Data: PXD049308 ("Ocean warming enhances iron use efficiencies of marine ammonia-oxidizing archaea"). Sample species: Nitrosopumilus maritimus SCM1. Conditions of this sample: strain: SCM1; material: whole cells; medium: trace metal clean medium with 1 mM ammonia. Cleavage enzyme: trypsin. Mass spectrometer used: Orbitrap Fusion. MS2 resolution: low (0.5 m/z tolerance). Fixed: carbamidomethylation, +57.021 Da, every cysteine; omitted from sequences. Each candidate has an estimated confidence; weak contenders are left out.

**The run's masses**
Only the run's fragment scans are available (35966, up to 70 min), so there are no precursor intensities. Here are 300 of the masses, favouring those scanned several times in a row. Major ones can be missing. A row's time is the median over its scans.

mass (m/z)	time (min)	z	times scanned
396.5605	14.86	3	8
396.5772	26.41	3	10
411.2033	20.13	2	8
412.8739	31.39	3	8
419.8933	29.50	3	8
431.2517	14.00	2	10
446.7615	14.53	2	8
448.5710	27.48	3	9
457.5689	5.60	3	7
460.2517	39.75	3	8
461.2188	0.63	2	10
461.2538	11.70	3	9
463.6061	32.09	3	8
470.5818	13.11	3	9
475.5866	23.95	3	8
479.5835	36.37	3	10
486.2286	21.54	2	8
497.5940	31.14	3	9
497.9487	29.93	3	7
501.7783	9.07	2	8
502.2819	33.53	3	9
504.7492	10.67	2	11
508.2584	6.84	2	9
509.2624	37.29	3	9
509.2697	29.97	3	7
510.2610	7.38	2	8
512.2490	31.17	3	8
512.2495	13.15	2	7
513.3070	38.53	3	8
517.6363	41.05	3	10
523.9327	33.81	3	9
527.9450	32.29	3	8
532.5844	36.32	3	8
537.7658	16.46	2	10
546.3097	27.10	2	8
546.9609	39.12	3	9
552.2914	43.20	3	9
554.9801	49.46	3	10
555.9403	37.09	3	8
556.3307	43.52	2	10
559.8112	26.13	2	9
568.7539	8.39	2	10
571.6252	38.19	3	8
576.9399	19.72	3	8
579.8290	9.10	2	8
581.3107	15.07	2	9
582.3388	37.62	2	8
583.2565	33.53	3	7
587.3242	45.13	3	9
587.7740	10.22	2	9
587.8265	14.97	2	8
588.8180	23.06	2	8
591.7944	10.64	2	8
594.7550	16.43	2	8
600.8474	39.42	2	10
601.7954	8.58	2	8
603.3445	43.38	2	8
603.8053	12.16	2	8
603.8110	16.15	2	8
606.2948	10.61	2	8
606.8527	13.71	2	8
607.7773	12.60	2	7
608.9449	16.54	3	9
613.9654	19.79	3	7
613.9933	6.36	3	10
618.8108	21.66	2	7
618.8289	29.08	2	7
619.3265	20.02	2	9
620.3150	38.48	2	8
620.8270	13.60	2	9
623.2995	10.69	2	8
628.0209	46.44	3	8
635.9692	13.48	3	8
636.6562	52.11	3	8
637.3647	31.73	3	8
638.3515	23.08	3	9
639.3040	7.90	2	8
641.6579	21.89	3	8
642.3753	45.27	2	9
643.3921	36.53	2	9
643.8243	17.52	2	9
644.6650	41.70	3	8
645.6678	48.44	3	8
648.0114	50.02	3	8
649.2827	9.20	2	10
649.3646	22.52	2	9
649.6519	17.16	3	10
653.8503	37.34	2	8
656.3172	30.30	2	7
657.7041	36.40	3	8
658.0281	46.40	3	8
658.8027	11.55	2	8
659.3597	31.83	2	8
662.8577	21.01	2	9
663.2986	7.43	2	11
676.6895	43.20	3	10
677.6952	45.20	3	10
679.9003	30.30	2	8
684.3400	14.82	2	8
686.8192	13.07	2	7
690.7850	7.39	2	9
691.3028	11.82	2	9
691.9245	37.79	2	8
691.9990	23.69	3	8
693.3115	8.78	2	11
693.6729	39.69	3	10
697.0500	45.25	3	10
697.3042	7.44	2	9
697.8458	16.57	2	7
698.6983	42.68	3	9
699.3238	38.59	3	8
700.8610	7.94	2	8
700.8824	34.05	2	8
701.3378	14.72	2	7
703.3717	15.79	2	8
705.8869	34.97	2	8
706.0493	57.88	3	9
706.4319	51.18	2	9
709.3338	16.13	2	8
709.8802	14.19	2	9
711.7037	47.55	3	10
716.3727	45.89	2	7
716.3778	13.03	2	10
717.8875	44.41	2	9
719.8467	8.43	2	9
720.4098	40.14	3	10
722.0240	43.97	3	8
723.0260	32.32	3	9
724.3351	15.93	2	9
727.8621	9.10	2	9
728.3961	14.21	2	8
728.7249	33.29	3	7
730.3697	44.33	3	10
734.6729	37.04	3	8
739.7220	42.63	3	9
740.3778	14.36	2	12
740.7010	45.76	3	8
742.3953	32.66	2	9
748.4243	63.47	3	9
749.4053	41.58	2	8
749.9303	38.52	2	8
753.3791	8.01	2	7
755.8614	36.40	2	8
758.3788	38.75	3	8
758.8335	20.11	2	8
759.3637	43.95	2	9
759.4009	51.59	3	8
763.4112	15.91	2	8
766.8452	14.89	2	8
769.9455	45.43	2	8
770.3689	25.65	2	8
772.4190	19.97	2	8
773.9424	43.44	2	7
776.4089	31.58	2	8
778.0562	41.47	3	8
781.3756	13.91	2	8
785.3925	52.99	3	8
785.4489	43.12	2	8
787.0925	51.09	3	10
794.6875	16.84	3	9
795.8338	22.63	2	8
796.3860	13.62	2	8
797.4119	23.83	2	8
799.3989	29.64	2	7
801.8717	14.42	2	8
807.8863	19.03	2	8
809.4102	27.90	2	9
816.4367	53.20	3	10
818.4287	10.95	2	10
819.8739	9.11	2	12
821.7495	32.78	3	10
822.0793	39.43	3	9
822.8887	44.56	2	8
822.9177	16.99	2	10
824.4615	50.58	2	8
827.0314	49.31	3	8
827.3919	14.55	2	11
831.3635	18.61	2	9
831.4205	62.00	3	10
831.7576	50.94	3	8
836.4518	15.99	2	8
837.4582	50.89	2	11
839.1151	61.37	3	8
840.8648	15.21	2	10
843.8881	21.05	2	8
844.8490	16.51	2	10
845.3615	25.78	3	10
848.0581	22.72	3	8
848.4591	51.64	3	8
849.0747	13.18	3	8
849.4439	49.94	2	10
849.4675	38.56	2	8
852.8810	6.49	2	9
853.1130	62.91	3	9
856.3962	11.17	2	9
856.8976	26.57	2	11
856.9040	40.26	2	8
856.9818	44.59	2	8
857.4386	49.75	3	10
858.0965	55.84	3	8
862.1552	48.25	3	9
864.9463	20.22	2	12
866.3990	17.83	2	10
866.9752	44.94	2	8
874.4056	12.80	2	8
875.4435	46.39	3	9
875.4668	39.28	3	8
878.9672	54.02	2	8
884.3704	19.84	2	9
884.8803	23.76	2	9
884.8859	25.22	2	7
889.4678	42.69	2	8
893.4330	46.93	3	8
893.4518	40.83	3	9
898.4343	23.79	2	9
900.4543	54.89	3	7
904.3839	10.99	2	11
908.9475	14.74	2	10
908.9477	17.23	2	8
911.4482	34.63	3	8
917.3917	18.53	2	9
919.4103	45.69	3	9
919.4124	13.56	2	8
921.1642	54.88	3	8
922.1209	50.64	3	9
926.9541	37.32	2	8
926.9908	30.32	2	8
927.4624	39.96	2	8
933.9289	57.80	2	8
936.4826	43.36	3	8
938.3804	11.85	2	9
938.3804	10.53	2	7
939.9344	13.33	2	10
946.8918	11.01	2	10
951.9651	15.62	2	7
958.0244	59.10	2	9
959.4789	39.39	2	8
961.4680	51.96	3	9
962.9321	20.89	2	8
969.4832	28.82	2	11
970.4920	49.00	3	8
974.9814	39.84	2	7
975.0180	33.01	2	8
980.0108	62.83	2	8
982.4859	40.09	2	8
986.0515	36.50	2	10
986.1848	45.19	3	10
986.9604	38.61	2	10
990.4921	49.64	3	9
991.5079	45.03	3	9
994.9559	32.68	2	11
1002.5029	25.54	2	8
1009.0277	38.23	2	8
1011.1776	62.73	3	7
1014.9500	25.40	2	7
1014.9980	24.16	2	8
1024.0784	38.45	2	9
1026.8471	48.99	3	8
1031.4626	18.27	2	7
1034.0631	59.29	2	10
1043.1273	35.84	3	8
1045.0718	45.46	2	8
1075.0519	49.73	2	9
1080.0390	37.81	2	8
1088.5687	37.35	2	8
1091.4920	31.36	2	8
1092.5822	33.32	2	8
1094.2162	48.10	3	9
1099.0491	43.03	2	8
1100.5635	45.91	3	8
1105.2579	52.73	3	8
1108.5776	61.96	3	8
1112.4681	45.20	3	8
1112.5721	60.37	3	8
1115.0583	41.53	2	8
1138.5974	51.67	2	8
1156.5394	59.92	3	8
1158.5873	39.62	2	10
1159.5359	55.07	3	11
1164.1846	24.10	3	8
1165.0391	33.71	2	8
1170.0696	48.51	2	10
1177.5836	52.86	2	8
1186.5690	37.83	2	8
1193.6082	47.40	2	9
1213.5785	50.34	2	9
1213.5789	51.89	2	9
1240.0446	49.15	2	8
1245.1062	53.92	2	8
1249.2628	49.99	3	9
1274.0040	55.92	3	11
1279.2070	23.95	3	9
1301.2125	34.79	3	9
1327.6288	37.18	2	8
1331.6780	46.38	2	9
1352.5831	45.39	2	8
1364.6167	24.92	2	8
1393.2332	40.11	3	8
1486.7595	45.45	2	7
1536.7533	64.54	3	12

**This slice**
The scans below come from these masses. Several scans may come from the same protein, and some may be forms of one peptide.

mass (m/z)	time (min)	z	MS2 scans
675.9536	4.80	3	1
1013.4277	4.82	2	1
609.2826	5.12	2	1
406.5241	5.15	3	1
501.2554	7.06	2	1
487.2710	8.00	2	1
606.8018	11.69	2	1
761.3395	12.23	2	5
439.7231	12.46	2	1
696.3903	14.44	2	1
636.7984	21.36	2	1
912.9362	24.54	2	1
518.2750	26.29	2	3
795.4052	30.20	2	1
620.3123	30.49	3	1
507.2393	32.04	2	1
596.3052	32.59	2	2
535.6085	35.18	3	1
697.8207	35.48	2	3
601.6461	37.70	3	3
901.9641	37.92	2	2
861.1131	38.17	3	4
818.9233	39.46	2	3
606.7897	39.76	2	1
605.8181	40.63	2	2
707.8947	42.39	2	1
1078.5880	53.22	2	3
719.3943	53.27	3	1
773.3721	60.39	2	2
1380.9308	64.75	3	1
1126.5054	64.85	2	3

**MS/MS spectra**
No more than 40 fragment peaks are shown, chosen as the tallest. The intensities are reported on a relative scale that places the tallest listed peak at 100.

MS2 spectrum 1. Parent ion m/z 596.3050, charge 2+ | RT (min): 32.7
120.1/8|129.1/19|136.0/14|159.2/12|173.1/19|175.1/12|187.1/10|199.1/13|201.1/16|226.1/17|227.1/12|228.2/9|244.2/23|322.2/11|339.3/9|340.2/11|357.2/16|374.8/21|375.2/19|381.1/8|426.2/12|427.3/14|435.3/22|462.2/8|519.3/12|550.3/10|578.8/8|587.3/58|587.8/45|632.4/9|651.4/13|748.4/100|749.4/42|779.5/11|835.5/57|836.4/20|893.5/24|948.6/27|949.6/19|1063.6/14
Annotation:
mz,ion
175.1,y1
322.2,y2
435.3,y3
550.3,y4
651.4,y5
748.4,y6
374.8,y6++
835.5,y7
948.6,y8
1063.6,y9
244.2,b2
357.2,b3
226.1,b2-H2O
339.3,b3-H2O
340.2,b3-NH3
426.2,b4-H2O
427.3,b4-NH3
587.3,p-H2O++
120.1,imm(F)
749.4,y6 isotope
836.4,y7 isotope
949.6,y8 isotope
Sequences that fit:
1. QDLSPTDLFR, firm, 99%
From: Nitroreductase (Nmar_1011, A9A3H5)

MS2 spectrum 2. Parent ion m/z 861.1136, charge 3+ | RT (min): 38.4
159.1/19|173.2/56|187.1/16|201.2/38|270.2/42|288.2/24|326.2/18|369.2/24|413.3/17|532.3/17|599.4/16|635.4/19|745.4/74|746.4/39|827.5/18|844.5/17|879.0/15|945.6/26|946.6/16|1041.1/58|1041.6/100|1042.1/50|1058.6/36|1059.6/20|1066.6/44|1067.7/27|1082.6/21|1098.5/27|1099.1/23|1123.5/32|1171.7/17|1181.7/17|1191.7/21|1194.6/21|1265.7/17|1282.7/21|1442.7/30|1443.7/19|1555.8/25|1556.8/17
Annotation:
mz,ion
1066.6,y10
1181.7,y11
1282.7,y12
1442.7,y13
1555.8,y14
1041.1,y19++
1098.5,y20++
201.2,b2
288.2,b3
1265.7,y12-NH3
270.2,b3-H2O
369.2,b4-H2O
945.6,b18-H2O++
173.2,a2
1067.7,y10 isotope
1443.7,y13 isotope
1556.8,y14 isotope
Sequences that fit:
1. SLSVNPDLSIICTDPASHITLAEK, good, 90%
From: Oxidoreductase domain protein (Nmar_0136, A9A1R5)

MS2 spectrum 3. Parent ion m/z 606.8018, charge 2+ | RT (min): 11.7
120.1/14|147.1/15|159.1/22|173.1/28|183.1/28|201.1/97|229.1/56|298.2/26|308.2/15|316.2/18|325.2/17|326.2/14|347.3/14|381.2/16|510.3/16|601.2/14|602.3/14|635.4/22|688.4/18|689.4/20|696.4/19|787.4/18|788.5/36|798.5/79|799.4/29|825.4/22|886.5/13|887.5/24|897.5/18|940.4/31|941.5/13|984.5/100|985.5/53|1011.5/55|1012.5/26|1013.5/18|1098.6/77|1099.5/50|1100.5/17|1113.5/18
Annotation:
mz,ion
147.1,y1
347.3,y3
635.4,y5
798.5,y6
897.5,y7
984.5,y8
1113.5,y9
229.1,b2
316.2,b3
298.2,b3-H2O
201.1,a2
799.4,y6 isotope
985.5,y8 isotope
Sequences that fit:
1. VESVYCQSIK, firm, 99%
From: Oxidoreductase domain protein (Nmar_0136, A9A1R5)

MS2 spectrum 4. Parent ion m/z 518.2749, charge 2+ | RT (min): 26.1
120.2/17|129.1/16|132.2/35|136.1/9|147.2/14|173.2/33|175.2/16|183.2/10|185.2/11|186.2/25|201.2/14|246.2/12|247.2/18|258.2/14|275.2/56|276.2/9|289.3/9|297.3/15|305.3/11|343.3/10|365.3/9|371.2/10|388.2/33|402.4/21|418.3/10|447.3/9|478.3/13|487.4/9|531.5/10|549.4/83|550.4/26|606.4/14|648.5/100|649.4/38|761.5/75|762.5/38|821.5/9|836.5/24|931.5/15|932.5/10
Annotation:
mz,ion
175.2,y1
289.3,y2
402.4,y3
549.4,y4
648.5,y5
761.5,y6
275.2,b2
388.2,b3
487.4,b4
258.2,b2-NH3
371.2,b3-NH3
247.2,a2
606.4,a5
120.2,imm(F)
550.4,y4 isotope
649.4,y5 isotope
762.5,y6 isotope
Sequences that fit:
1. NCLVFLNR, firm, 99%
From: GTP cyclohydrolase III (gch3, A9A632)

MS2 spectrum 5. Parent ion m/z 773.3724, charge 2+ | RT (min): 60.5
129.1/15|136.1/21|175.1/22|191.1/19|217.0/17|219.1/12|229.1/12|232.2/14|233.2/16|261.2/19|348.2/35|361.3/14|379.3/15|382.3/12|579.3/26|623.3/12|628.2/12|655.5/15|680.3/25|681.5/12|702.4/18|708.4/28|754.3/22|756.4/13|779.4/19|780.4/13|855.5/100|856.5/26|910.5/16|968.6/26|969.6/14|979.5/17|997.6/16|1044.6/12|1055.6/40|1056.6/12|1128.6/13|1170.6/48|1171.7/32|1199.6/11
Annotation:
mz,ion
175.1,y1
232.2,y2
379.3,y3
579.3,y5
708.4,y6
855.5,y7
968.6,y8
1055.6,y9
1170.6,y10
229.1,b4
361.3,y3-H2O
348.2,a5
856.5,y7 isotope
969.6,y8 isotope
1056.6,y9 isotope
1171.7,y10 isotope
Sequences that fit:
1. GGGGFDSIFESIFGR, firm, 99%
From: Chaperone protein DnaJ (Nmar_0097, A9A136)

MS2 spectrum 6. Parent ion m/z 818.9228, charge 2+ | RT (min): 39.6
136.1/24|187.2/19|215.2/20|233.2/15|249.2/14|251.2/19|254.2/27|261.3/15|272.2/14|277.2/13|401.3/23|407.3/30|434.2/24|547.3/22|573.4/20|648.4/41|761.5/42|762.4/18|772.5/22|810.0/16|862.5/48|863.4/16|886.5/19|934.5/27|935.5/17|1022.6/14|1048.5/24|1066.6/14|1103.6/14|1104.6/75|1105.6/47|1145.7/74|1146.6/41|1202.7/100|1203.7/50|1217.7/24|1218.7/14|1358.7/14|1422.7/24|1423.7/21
Annotation:
mz,ion
434.2,y4
547.3,y5
648.4,y6
761.5,y7
862.5,y8
1048.5,y9
1145.7,y10
573.4,y10++
1202.7,y11
1422.7,y13
215.2,b2
272.2,b3
254.2,b3-H2O
187.2,a2
407.3,a4
810.0,p-H2O++
136.1,imm(Y)
863.4,y8 isotope
1146.6,y10 isotope
1423.7,y13 isotope
Sequences that fit:
1. ITGYGPWTLTLGSDR, firm, 99%
From: GTP cyclohydrolase III (gch3, A9A632)

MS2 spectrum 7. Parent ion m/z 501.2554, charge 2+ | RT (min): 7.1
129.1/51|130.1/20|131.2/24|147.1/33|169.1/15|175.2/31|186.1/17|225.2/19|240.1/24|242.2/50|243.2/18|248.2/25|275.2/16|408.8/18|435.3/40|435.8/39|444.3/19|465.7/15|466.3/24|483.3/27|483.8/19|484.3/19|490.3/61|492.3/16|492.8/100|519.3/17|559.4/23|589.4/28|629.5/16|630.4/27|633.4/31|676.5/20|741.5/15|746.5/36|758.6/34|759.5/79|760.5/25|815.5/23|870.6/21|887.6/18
Annotation:
mz,ion
147.1,y1
275.2,y2
630.4,y5
759.5,y6
129.1,y1-H2O
741.5,y6-H2O
225.2,b2-H2O
492.3,p-H2O++
760.5,y6 isotope
Sequences that fit:
1. [Gln->pyro-Glu]-QMEIELQK, good, 90%
From: Chaperone protein DnaJ (Nmar_0097, A9A136)

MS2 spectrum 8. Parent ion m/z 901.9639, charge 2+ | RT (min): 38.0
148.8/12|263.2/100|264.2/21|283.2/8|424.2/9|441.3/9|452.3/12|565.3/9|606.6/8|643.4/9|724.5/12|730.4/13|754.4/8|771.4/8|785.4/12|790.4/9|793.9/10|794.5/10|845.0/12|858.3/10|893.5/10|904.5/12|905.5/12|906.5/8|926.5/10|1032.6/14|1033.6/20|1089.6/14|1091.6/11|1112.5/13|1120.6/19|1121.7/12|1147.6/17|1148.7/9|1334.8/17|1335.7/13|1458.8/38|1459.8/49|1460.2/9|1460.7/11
Annotation:
mz,ion
1032.6,y9
1147.6,y10
1458.8,y13
793.9,y14++
771.4,b7
424.2,b4-H2O
754.4,b7-NH3
1112.5,b10-NH3
565.3,b10++ or y10-H2O++
1148.7,y10 isotope
Sequences that fit:
1. DTKPTIDGWDALETLK, good, 90%
From: Oxidoreductase domain protein (Nmar_0136, A9A1R5)

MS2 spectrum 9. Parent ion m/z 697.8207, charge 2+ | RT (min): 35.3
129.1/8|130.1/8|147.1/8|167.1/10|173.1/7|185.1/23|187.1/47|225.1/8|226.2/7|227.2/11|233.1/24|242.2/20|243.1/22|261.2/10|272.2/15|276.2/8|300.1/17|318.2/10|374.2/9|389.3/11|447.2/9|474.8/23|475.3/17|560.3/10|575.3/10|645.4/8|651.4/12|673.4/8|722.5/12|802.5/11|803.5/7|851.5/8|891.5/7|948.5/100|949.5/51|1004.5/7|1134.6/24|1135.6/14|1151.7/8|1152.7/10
Annotation:
mz,ion
147.1,y1
276.2,y2
389.3,y3
575.3,y4
722.5,y5
851.5,y6
948.5,y7
474.8,y7++
1134.6,y9
261.2,b2
318.2,b3
447.2,b4
673.4,b6
129.1,y1-H2O
130.1,y1-NH3
243.1,b2-H2O
300.1,b3-H2O
802.5,b7-H2O
233.1,a2
803.5,b7-H2O isotope
949.5,y7 isotope
1135.6,y9 isotope
Sequences that fit:
1. EMGEPEFWLEK, firm, 99%
From: Uncharacterized protein (Nmar_0264, A9A332)

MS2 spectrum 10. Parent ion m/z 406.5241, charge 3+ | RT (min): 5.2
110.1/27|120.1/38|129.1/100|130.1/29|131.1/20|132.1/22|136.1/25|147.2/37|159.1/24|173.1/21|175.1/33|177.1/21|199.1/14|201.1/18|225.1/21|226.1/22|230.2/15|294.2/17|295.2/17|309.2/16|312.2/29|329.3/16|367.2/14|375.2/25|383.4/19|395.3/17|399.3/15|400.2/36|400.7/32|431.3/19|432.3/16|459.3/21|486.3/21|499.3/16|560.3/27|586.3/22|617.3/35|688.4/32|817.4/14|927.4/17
Annotation:
mz,ion
147.2,y1
294.2,y2
431.3,y3
560.3,y4
617.3,y5
309.2,y5++
688.4,y6
230.2,y6+++
817.4,y7
129.1,y1-H2O
225.1,b2-H2O
226.1,b2-NH3
312.2,b3-H2O
400.7,p-H2O+++
110.1,imm(H)
120.1,imm(F)
Sequences that fit:
1. NQSAEAGEHFK, firm, 99%
From: Chaperone protein DnaJ (Nmar_0097, A9A136)

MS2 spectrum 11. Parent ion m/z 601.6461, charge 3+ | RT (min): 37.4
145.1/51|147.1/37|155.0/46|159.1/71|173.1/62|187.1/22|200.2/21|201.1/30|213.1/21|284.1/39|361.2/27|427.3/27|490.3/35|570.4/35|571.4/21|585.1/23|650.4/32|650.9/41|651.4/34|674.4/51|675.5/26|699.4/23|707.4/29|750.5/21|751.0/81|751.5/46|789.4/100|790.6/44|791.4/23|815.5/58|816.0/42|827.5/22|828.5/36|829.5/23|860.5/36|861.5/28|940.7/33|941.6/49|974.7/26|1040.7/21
Annotation:
mz,ion
147.1,y1
361.2,y3
490.3,y4
674.4,y6
789.4,y7
173.1,b3++
828.5,b8
159.1,imm(W)
675.5,y6 isotope
790.6,y7 isotope
829.5,b8 isotope
Sequences that fit:
1. DTKPTIDGWDALETLK, good, 90%
From: Oxidoreductase domain protein (Nmar_0136, A9A1R5)

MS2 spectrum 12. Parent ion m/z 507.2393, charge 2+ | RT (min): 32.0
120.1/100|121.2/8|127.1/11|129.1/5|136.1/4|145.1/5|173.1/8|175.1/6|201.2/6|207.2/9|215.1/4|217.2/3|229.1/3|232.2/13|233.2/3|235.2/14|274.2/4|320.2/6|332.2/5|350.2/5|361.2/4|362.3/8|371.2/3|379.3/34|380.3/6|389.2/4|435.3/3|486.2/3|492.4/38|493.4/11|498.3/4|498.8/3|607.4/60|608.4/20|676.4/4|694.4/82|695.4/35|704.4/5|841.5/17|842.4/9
Annotation:
mz,ion
175.1,y1
232.2,y2
379.3,y3
492.4,y4
607.4,y5
694.4,y6
841.5,y7
173.1,b2
320.2,b3
215.1,y2-NH3
361.2,y3-H2O
362.3,y3-NH3
676.4,y6-H2O
389.2,b4-H2O
145.1,a2
498.3,p-H2O++
120.1,imm(F)
380.3,y3 isotope
493.4,y4 isotope
608.4,y5 isotope
695.4,y6 isotope
842.4,y7 isotope
Sequences that fit:
1. GDFSDIFGR, firm, 99%
From: Chaperone protein DnaJ (Nmar_0097, A9A136)

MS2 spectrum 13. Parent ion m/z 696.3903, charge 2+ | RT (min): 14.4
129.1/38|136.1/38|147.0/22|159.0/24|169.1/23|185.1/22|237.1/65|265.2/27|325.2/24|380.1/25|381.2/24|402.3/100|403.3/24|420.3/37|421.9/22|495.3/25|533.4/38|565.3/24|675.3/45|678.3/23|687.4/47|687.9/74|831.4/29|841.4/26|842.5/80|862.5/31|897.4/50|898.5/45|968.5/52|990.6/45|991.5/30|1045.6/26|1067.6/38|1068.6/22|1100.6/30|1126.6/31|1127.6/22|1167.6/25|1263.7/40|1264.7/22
Annotation:
mz,ion
147.0,y1
402.3,y4
565.3,y5
897.4,y8
968.5,y9
1067.6,y10
1263.7,y12
325.2,b3
495.3,b5
990.6,b9
129.1,y1-H2O
1126.6,b11-H2O
687.4,p-H2O++
136.1,imm(Y)
403.3,y4 isotope
991.5,b9 isotope
1068.6,y10 isotope
1264.7,y12 isotope
Sequences that fit:
1. KPVVAGQFYPGTK, firm, 99%
From: MEMO1 family protein Nmar_0215 (Nmar_0215, A9A2Y3)

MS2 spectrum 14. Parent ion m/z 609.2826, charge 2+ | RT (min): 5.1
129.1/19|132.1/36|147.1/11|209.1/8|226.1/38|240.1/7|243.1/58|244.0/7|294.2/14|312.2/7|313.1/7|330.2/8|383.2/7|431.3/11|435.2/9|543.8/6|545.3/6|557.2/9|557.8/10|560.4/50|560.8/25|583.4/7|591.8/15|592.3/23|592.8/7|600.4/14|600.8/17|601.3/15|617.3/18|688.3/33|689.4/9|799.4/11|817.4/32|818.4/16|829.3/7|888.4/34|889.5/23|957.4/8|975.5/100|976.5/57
The same neutral mass as scan 10, at another charge and at about the same time. Recurring here: scan 10's y1, y2, y3, y4, y5, y6 and y7.
Annotation:
mz,ion
147.1,y1
294.2,y2
431.3,y3
560.4,y4
617.3,y5
688.3,y6
817.4,y7
888.4,y8
975.5,y9
243.1,b2
330.2,b3
601.3,b6
129.1,y1-H2O
799.4,y7-H2O
957.4,y9-H2O
226.1,b2-NH3
312.2,b3-H2O
383.2,b4-H2O
583.4,b6-H2O
600.4,p-H2O++
689.4,y6 isotope
818.4,y7 isotope
889.5,y8 isotope
976.5,y9 isotope
Sequences that fit:
1. NQSAEAGEHFK, firm, 99%
From: Chaperone protein DnaJ (Nmar_0097, A9A136)

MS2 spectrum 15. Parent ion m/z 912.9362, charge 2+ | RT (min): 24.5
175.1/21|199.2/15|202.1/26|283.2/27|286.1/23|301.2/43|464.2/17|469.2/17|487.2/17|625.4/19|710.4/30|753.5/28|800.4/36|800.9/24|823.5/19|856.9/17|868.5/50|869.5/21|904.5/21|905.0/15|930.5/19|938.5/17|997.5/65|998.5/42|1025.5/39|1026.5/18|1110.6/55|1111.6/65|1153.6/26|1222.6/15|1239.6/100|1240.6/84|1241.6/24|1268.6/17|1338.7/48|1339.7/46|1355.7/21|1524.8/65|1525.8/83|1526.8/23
Annotation:
mz,ion
175.1,y1
625.4,y5
753.5,y6
868.5,y7
997.5,y8
1110.6,y9
1239.6,y10
1338.7,y11
1524.8,y13
202.1,b2
301.2,b3
487.2,b5
1222.6,y10-NH3
283.2,b3-H2O
469.2,b5-H2O
869.5,y7 isotope
998.5,y8 isotope
1240.6,y10 isotope
1339.7,y11 isotope
Sequences that fit:
1. NSVGEVELEDQSSYIR, firm, 99%
From: Nitroreductase (Nmar_1011, A9A3H5)

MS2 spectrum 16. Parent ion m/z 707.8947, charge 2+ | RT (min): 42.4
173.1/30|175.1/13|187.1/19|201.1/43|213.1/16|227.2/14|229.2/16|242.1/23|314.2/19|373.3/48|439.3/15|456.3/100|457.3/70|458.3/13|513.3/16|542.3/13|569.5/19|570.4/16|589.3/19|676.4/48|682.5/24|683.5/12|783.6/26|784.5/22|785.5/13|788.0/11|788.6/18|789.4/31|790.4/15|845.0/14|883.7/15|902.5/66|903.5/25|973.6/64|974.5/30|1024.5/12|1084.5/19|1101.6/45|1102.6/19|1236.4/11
Annotation:
mz,ion
373.3,y3
589.3,y5
676.4,y6
789.4,y7
902.5,y8
973.6,y9
1101.6,y10
201.1,b2
314.2,b3
513.3,b5
1084.5,y10-NH3
542.3,y10-H2O++
173.1,a2
790.4,y7 isotope
903.5,y8 isotope
974.5,y9 isotope
1102.6,y10 isotope
Sequences that fit:
1. SLIQAILSSEPEK, firm, 99%
From: Nitroreductase (Nmar_1011, A9A3H5)

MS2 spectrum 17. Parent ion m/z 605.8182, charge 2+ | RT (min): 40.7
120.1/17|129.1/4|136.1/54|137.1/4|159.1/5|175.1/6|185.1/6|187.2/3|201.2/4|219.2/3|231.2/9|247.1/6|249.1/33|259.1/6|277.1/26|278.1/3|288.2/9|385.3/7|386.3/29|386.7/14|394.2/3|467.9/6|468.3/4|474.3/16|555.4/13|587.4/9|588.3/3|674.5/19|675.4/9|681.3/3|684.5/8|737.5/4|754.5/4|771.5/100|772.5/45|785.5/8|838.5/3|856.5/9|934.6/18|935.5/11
Annotation:
mz,ion
175.1,y1
288.2,y2
474.3,y3
587.4,y4
674.5,y5
771.5,y6
386.3,y6++
934.6,y7
467.9,y7++
277.1,b2
737.5,b6
754.5,y6-NH3
259.1,b2-H2O
249.1,a2
120.1,imm(F)
136.1,imm(Y)
159.1,imm(W)
588.3,y4 isotope
675.4,y5 isotope
772.5,y6 isotope
935.5,y7 isotope
Sequences that fit:
1. EFYPSIWIR, firm, 99%
From: Nitroreductase (Nmar_1011, A9A3H5)

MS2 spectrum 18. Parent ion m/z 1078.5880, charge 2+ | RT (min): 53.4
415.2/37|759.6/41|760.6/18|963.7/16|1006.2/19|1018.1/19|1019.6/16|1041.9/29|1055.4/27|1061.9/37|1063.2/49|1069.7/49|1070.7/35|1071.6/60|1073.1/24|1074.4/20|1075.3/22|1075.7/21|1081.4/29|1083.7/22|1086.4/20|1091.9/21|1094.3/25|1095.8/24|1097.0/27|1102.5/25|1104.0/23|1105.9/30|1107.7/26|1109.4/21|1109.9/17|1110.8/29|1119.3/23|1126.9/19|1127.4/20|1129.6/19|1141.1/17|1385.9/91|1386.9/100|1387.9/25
Annotation:
mz,ion
759.6,y7
1070.7,y10
1385.9,y13
1086.4,b11
1069.7,p-H2O++
760.6,y7 isotope
Sequences that fit:
1. GVPSDDSLPFAPTIPGVLFVK, tentative, 60%
From: Ammonium transporter (Nmar_0588, A9A355), if the peptide is right

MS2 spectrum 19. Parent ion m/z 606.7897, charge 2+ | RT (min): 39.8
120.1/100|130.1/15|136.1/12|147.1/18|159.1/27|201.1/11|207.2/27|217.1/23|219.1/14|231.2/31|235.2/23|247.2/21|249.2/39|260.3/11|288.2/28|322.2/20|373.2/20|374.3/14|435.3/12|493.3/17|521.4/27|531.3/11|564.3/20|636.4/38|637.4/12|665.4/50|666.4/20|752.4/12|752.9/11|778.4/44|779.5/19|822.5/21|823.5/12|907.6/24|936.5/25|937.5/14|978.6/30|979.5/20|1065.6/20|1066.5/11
Annotation:
mz,ion
147.1,y1
260.3,y2
521.4,y4
636.4,y5
822.5,y6
936.5,y7
130.1,y1-NH3
1065.6,y8-H2O
373.2,b3-H2O
249.2,a2
120.1,imm(F)
159.1,imm(W)
637.4,y5 isotope
823.5,y6 isotope
937.5,y7 isotope
Sequences that fit:
1. EFNWDFNIK, firm, 99%
From: Oxidoreductase domain protein (Nmar_0136, A9A1R5)

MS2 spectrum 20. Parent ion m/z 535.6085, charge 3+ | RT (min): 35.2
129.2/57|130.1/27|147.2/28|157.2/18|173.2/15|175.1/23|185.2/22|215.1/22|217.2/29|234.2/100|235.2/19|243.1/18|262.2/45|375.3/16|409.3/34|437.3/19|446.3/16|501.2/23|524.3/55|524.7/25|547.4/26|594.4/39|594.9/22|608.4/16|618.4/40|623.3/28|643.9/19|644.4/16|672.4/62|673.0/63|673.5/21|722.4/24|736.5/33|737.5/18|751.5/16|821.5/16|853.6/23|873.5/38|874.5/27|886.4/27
Annotation:
mz,ion
147.2,y1
409.3,y3
524.3,y4
623.3,y5
736.5,y6
873.5,y7
437.3,y7++
594.4,y10++
643.9,y11++
129.2,y1-H2O
234.2,a2
262.2,y2 or b2
672.4,y12++ or b12++
737.5,y6 isotope
874.5,y7 isotope
Sequences that fit:
1. NFGVNSLHIVDFDK, firm, 99%
From: Oxidoreductase domain protein (Nmar_0136, A9A1R5)

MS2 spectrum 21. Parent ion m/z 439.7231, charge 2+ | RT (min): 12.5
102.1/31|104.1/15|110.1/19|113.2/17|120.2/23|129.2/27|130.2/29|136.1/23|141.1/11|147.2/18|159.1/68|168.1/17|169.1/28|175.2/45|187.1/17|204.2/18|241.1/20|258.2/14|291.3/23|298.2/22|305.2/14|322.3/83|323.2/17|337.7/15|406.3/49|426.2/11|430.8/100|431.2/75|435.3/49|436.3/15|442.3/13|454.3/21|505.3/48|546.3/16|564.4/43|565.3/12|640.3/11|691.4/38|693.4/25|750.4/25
Annotation:
mz,ion
175.2,y1
322.3,y2
435.3,y3
564.4,y4
693.4,y5
750.4,y6
305.2,y2-NH3
546.3,y4-H2O
168.1,b2-H2O
169.1,b2-NH3
298.2,b3-NH3
426.2,b4-H2O
430.8,p-H2O++
120.2,imm(F)
436.3,y3 isotope
565.3,y4 isotope
Sequences that fit:
1. QGEEIFR, firm, 99%
From: Uncharacterized protein (Nmar_0264, A9A332)

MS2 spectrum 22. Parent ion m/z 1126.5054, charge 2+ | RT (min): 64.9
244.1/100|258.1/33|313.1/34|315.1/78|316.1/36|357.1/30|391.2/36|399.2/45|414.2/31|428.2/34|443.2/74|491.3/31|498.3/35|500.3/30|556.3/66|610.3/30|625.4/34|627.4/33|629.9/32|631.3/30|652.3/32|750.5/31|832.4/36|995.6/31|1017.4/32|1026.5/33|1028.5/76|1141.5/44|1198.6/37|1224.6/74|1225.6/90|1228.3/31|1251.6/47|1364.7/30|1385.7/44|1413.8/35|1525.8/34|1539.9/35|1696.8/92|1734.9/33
Annotation:
mz,ion
315.1,b3
399.2,b4-NH3
Sequences that fit:
1. NSLTFFMGGDNFMVVASDDGK, tentative, 60%
From: GTP cyclohydrolase III (gch3, A9A632), if the peptide is right

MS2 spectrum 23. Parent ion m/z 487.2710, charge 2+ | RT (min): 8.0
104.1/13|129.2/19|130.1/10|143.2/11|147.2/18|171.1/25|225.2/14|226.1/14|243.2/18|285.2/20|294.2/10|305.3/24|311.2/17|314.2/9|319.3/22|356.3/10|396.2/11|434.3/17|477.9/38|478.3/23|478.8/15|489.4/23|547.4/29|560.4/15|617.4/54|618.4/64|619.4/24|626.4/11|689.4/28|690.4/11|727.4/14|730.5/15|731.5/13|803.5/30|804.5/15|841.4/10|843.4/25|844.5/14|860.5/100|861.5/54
Annotation:
mz,ion
147.2,y1
305.3,y3
434.3,y4
547.4,y5
618.4,y6
689.4,y7
803.5,y8
860.5,y9
171.1,b2
285.2,b3
356.3,b4
129.2,y1-H2O
843.4,y9-NH3
143.2,a2
477.9,p-H2O++
619.4,y6 isotope
690.4,y7 isotope
804.5,y8 isotope
844.5,y9-NH3 isotope
861.5,y9 isotope
Sequences that fit:
1. IGNAALESAK, firm, 99%
From: Oxidoreductase domain protein (Nmar_0136, A9A1R5)

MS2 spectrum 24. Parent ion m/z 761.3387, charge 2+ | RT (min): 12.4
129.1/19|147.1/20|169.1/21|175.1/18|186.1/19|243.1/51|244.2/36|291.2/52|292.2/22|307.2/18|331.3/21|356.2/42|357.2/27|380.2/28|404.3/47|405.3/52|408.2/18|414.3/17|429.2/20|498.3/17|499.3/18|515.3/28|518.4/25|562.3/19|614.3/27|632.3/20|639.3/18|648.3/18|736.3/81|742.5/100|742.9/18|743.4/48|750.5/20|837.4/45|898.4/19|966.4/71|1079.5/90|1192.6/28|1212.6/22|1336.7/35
Annotation:
mz,ion
147.1,y1
307.2,y2
639.3,y5
736.3,y6
837.4,y7
966.4,y8
1079.5,y9
1192.6,y10
1336.7,y12
186.1,b2
243.1,b3
129.1,y1-H2O
169.1,b2-NH3
Sequences that fit:
1. GQGSIIETPCGDCK, firm, 99%
From: Chaperone protein DnaJ (Nmar_0097, A9A136)

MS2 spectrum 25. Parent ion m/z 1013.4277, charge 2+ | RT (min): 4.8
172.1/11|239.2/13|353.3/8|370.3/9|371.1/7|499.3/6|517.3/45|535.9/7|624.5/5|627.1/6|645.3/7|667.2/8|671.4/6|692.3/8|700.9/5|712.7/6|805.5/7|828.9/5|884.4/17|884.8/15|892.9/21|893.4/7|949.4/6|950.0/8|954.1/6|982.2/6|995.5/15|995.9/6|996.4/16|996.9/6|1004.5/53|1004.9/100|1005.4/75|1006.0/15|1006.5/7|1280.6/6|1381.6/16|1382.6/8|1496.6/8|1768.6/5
Annotation:
mz,ion
517.3,y5
805.5,y7
1280.6,y12
1381.6,y13
1496.6,y14
828.9,y15++
892.9,y16++
370.3,b3
499.3,y5-H2O
353.3,b3-NH3
1004.5,p-H2O++
1382.6,y13 isotope
Sequences that fit:
1. QIQCDTCNGSGCKPGTDK, firm, 99%
From: Chaperone protein DnaJ (Nmar_0097, A9A136)

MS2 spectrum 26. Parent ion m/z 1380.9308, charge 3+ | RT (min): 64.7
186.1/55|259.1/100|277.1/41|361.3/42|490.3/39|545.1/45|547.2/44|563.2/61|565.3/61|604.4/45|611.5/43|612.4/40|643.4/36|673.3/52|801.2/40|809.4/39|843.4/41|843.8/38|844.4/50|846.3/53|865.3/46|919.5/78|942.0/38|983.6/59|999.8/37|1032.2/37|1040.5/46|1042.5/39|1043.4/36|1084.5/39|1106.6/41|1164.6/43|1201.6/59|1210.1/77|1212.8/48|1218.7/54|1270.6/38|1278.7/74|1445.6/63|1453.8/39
Annotation:
mz,ion
604.4,y5
983.6,y8
1084.5,y9
1445.6,y12
Sequences that fit:
1. VEDVGLDISEHAESAYSDEEEFMLDMDTYTDSLQEK, tentative, 60%
From: Ammonium transporter (Nmar_0588, A9A355), if the peptide is right

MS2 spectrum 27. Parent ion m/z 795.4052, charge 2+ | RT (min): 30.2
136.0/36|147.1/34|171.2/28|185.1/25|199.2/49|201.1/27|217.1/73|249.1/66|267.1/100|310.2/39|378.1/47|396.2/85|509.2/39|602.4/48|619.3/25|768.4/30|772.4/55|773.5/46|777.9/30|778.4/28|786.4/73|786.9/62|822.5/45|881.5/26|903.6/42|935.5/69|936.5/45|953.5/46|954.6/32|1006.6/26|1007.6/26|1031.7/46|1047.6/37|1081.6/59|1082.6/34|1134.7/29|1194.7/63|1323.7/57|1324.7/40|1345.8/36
Annotation:
mz,ion
147.1,y1
310.2,y2
822.5,y7
953.5,y8
1081.6,y9
1194.7,y10
1323.7,y11
267.1,b2
396.2,b3
509.2,b4
768.4,b6
881.5,b7
249.1,b2-H2O
378.1,b3-H2O
619.3,b5-H2O
786.4,p-H2O++
136.0,imm(Y)
954.6,y8 isotope
1082.6,y9 isotope
1324.7,y11 isotope
Sequences that fit:
1. EHELQMLQASLYK, firm, 99%
From: GTP cyclohydrolase III (gch3, A9A632)

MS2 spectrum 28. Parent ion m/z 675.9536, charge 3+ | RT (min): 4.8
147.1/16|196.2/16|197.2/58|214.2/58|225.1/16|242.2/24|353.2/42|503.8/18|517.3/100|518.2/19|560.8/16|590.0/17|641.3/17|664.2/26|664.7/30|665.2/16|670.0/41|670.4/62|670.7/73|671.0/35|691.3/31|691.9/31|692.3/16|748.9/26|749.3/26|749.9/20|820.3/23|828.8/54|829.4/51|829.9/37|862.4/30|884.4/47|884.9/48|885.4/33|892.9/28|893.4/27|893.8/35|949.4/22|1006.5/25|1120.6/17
Same neutral mass as scan 25, in a different charge state and at about the same time. Recurring here: that scan's y5, y15++ and y16++.
Annotation:
mz,ion
147.1,y1
517.3,y5
862.4,y8
1006.5,y10
503.8,y10++
1120.6,y11
560.8,y11++
748.9,y14++
828.8,y15++
892.9,y16++
242.2,b2
225.1,b2-NH3
214.2,a2
691.3,y13++ or b12++
949.4,y9 or y17++
670.4,p-H2O+++
518.2,y5 isotope
Sequences that fit:
1. QIQCDTCNGSGCKPGTDK, firm, 99%
From: Chaperone protein DnaJ (Nmar_0097, A9A136)

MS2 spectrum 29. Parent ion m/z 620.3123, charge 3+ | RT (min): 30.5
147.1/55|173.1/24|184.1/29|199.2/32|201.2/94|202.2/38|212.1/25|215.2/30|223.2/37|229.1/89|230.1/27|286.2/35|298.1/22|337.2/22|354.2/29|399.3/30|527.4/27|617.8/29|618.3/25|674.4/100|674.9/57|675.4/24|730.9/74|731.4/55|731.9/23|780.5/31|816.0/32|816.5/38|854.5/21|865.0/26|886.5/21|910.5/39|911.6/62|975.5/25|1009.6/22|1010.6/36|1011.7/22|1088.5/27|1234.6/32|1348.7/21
Annotation:
mz,ion
147.1,y1
780.5,y6
1234.6,y10
617.8,y10++
674.4,y11++
730.9,y12++
816.0,y14++
229.1,b2
286.2,b3
399.3,b4
212.1,b2-NH3
201.2,a2
Sequences that fit:
1. NNGIILDDSHEYDLIK, good, 90%
From: Oxidoreductase domain protein (Nmar_0136, A9A1R5)

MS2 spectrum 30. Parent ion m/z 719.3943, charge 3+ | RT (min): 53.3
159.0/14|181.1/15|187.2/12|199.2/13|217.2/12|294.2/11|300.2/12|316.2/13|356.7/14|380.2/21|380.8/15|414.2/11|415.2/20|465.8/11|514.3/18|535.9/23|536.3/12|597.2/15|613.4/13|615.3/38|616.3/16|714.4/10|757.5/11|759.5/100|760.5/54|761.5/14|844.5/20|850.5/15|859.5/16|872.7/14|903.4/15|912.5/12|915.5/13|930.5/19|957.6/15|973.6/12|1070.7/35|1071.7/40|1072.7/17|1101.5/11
Annotation:
mz,ion
759.5,y7
380.2,y7++
872.7,y8
973.6,y9
1070.7,y10
535.9,y10++
850.5,b9-H2O
760.5,y7 isotope
Sequences that fit:
1. GVPSDDSLPFAPTIPGVLFVK, good, 90%
From: Ammonium transporter (Nmar_0588, A9A355)

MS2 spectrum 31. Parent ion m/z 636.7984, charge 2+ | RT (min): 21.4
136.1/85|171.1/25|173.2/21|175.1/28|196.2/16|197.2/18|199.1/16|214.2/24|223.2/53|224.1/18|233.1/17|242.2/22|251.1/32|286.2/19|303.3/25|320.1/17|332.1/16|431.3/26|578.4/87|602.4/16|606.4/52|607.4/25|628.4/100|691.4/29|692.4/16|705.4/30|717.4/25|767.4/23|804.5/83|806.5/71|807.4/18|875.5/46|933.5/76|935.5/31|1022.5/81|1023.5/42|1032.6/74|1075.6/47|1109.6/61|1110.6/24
Annotation:
mz,ion
175.1,y1
303.3,y3
431.3,y4
578.4,y5
691.4,y6
806.5,y7
935.5,y8
1022.5,y9
1109.6,y10
251.1,b2
286.2,y3-NH3
233.1,b2-H2O
320.1,b3-H2O
223.2,a2
692.4,y6 isotope
807.4,y7 isotope
1023.5,y9 isotope
1110.6,y10 isotope
Sequences that fit:
1. YSSEDIFQGAR, firm, 99%
From: Chaperone protein DnaJ (Nmar_0097, A9A136)

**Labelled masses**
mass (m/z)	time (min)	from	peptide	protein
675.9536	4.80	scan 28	QIQCDTCNGSGCKPGTDK	Chaperone protein DnaJ (A9A136)
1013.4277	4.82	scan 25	QIQCDTCNGSGCKPGTDK	Chaperone protein DnaJ (A9A136)
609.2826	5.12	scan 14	NQSAEAGEHFK	Chaperone protein DnaJ (A9A136)
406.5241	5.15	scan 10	NQSAEAGEHFK	Chaperone protein DnaJ (A9A136)
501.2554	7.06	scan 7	[Gln->pyro-Glu]-QMEIELQK	Chaperone protein DnaJ (A9A136)
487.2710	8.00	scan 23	IGNAALESAK	Oxidoreductase domain protein (A9A1R5)
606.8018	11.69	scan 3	VESVYCQSIK	Oxidoreductase domain protein (A9A1R5)
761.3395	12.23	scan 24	GQGSIIETPCGDCK	Chaperone protein DnaJ (A9A136)
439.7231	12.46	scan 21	QGEEIFR	Uncharacterized protein (A9A332)
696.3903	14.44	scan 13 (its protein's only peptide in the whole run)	KPVVAGQFYPGTK	Nmar_0215 (rests on one peptide)
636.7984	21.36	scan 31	YSSEDIFQGAR	Chaperone protein DnaJ (A9A136)
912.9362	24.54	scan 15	NSVGEVELEDQSSYIR	Nitroreductase (A9A3H5)
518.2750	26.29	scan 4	NCLVFLNR	gch3
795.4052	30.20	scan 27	EHELQMLQASLYK	gch3
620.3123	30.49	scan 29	NNGIILDDSHEYDLIK	Oxidoreductase domain protein (A9A1R5)
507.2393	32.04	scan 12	GDFSDIFGR	Chaperone protein DnaJ (A9A136)
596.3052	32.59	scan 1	QDLSPTDLFR	Nitroreductase (A9A3H5)
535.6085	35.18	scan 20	NFGVNSLHIVDFDK	Oxidoreductase domain protein (A9A1R5)
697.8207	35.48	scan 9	EMGEPEFWLEK	Uncharacterized protein (A9A332)
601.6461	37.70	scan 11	DTKPTIDGWDALETLK	Oxidoreductase domain protein (A9A1R5)
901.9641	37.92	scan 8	DTKPTIDGWDALETLK	Oxidoreductase domain protein (A9A1R5)
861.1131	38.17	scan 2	SLSVNPDLSIICTDPASHITLAEK	Oxidoreductase domain protein (A9A1R5)
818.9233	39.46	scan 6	ITGYGPWTLTLGSDR	gch3
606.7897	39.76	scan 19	EFNWDFNIK	Oxidoreductase domain protein (A9A1R5)
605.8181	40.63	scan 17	EFYPSIWIR	Nitroreductase (A9A3H5)
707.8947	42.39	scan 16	SLIQAILSSEPEK	Nitroreductase (A9A3H5)
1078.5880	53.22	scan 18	GVPSDDSLPFAPTIPGVLFVK (uncertain)	Ammonium transporter (A9A355), if the peptide is right
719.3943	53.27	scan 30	GVPSDDSLPFAPTIPGVLFVK	Ammonium transporter (A9A355)
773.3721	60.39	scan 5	GGGGFDSIFESIFGR	Chaperone protein DnaJ (A9A136)
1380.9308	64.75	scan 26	VEDVGLDISEHAESAYSDEEEFMLDMDTYTDSLQEK (uncertain)	Ammonium transporter (A9A355), if the peptide is right
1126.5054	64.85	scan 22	NSLTFFMGGDNFMVVASDDGK (uncertain)	gch3, if the peptide is right

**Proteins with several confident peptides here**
- Scans 1, 15, 16 and 17: 4 peptides of Nitroreductase (Nmar_1011, A9A3H5). These scans cover residues 55-70, 116-124, 141-153 and 156-165 of its 329 residues.
- Scans 2, 3, 8, 11, 19, 20, 23 and 29: 7 peptides of Oxidoreductase domain protein (Nmar_0136, A9A1R5). These scans cover residues 31-44, 65-88, 178-193, 200-209, 256-264 and 314-339 of its 348 residues.
- Scans 4, 6 and 27: 3 peptides of GTP cyclohydrolase III (gch3, A9A632). These scans cover residues 9-36 and 46-53 of its 251 residues. Scan 22 may belong here too.
- Scans 5, 7, 10, 12, 14, 24, 25, 28 and 31: 7 peptides of Chaperone protein DnaJ (Nmar_0097, A9A136). These scans cover residues 38-48, 78-112, 143-168 and 202-215 of its 361 residues.
- Scans 9 and 21: 2 peptides of Uncharacterized protein (Nmar_0264, A9A332). These scans cover residues 112-118 and 120-130 of its 243 residues.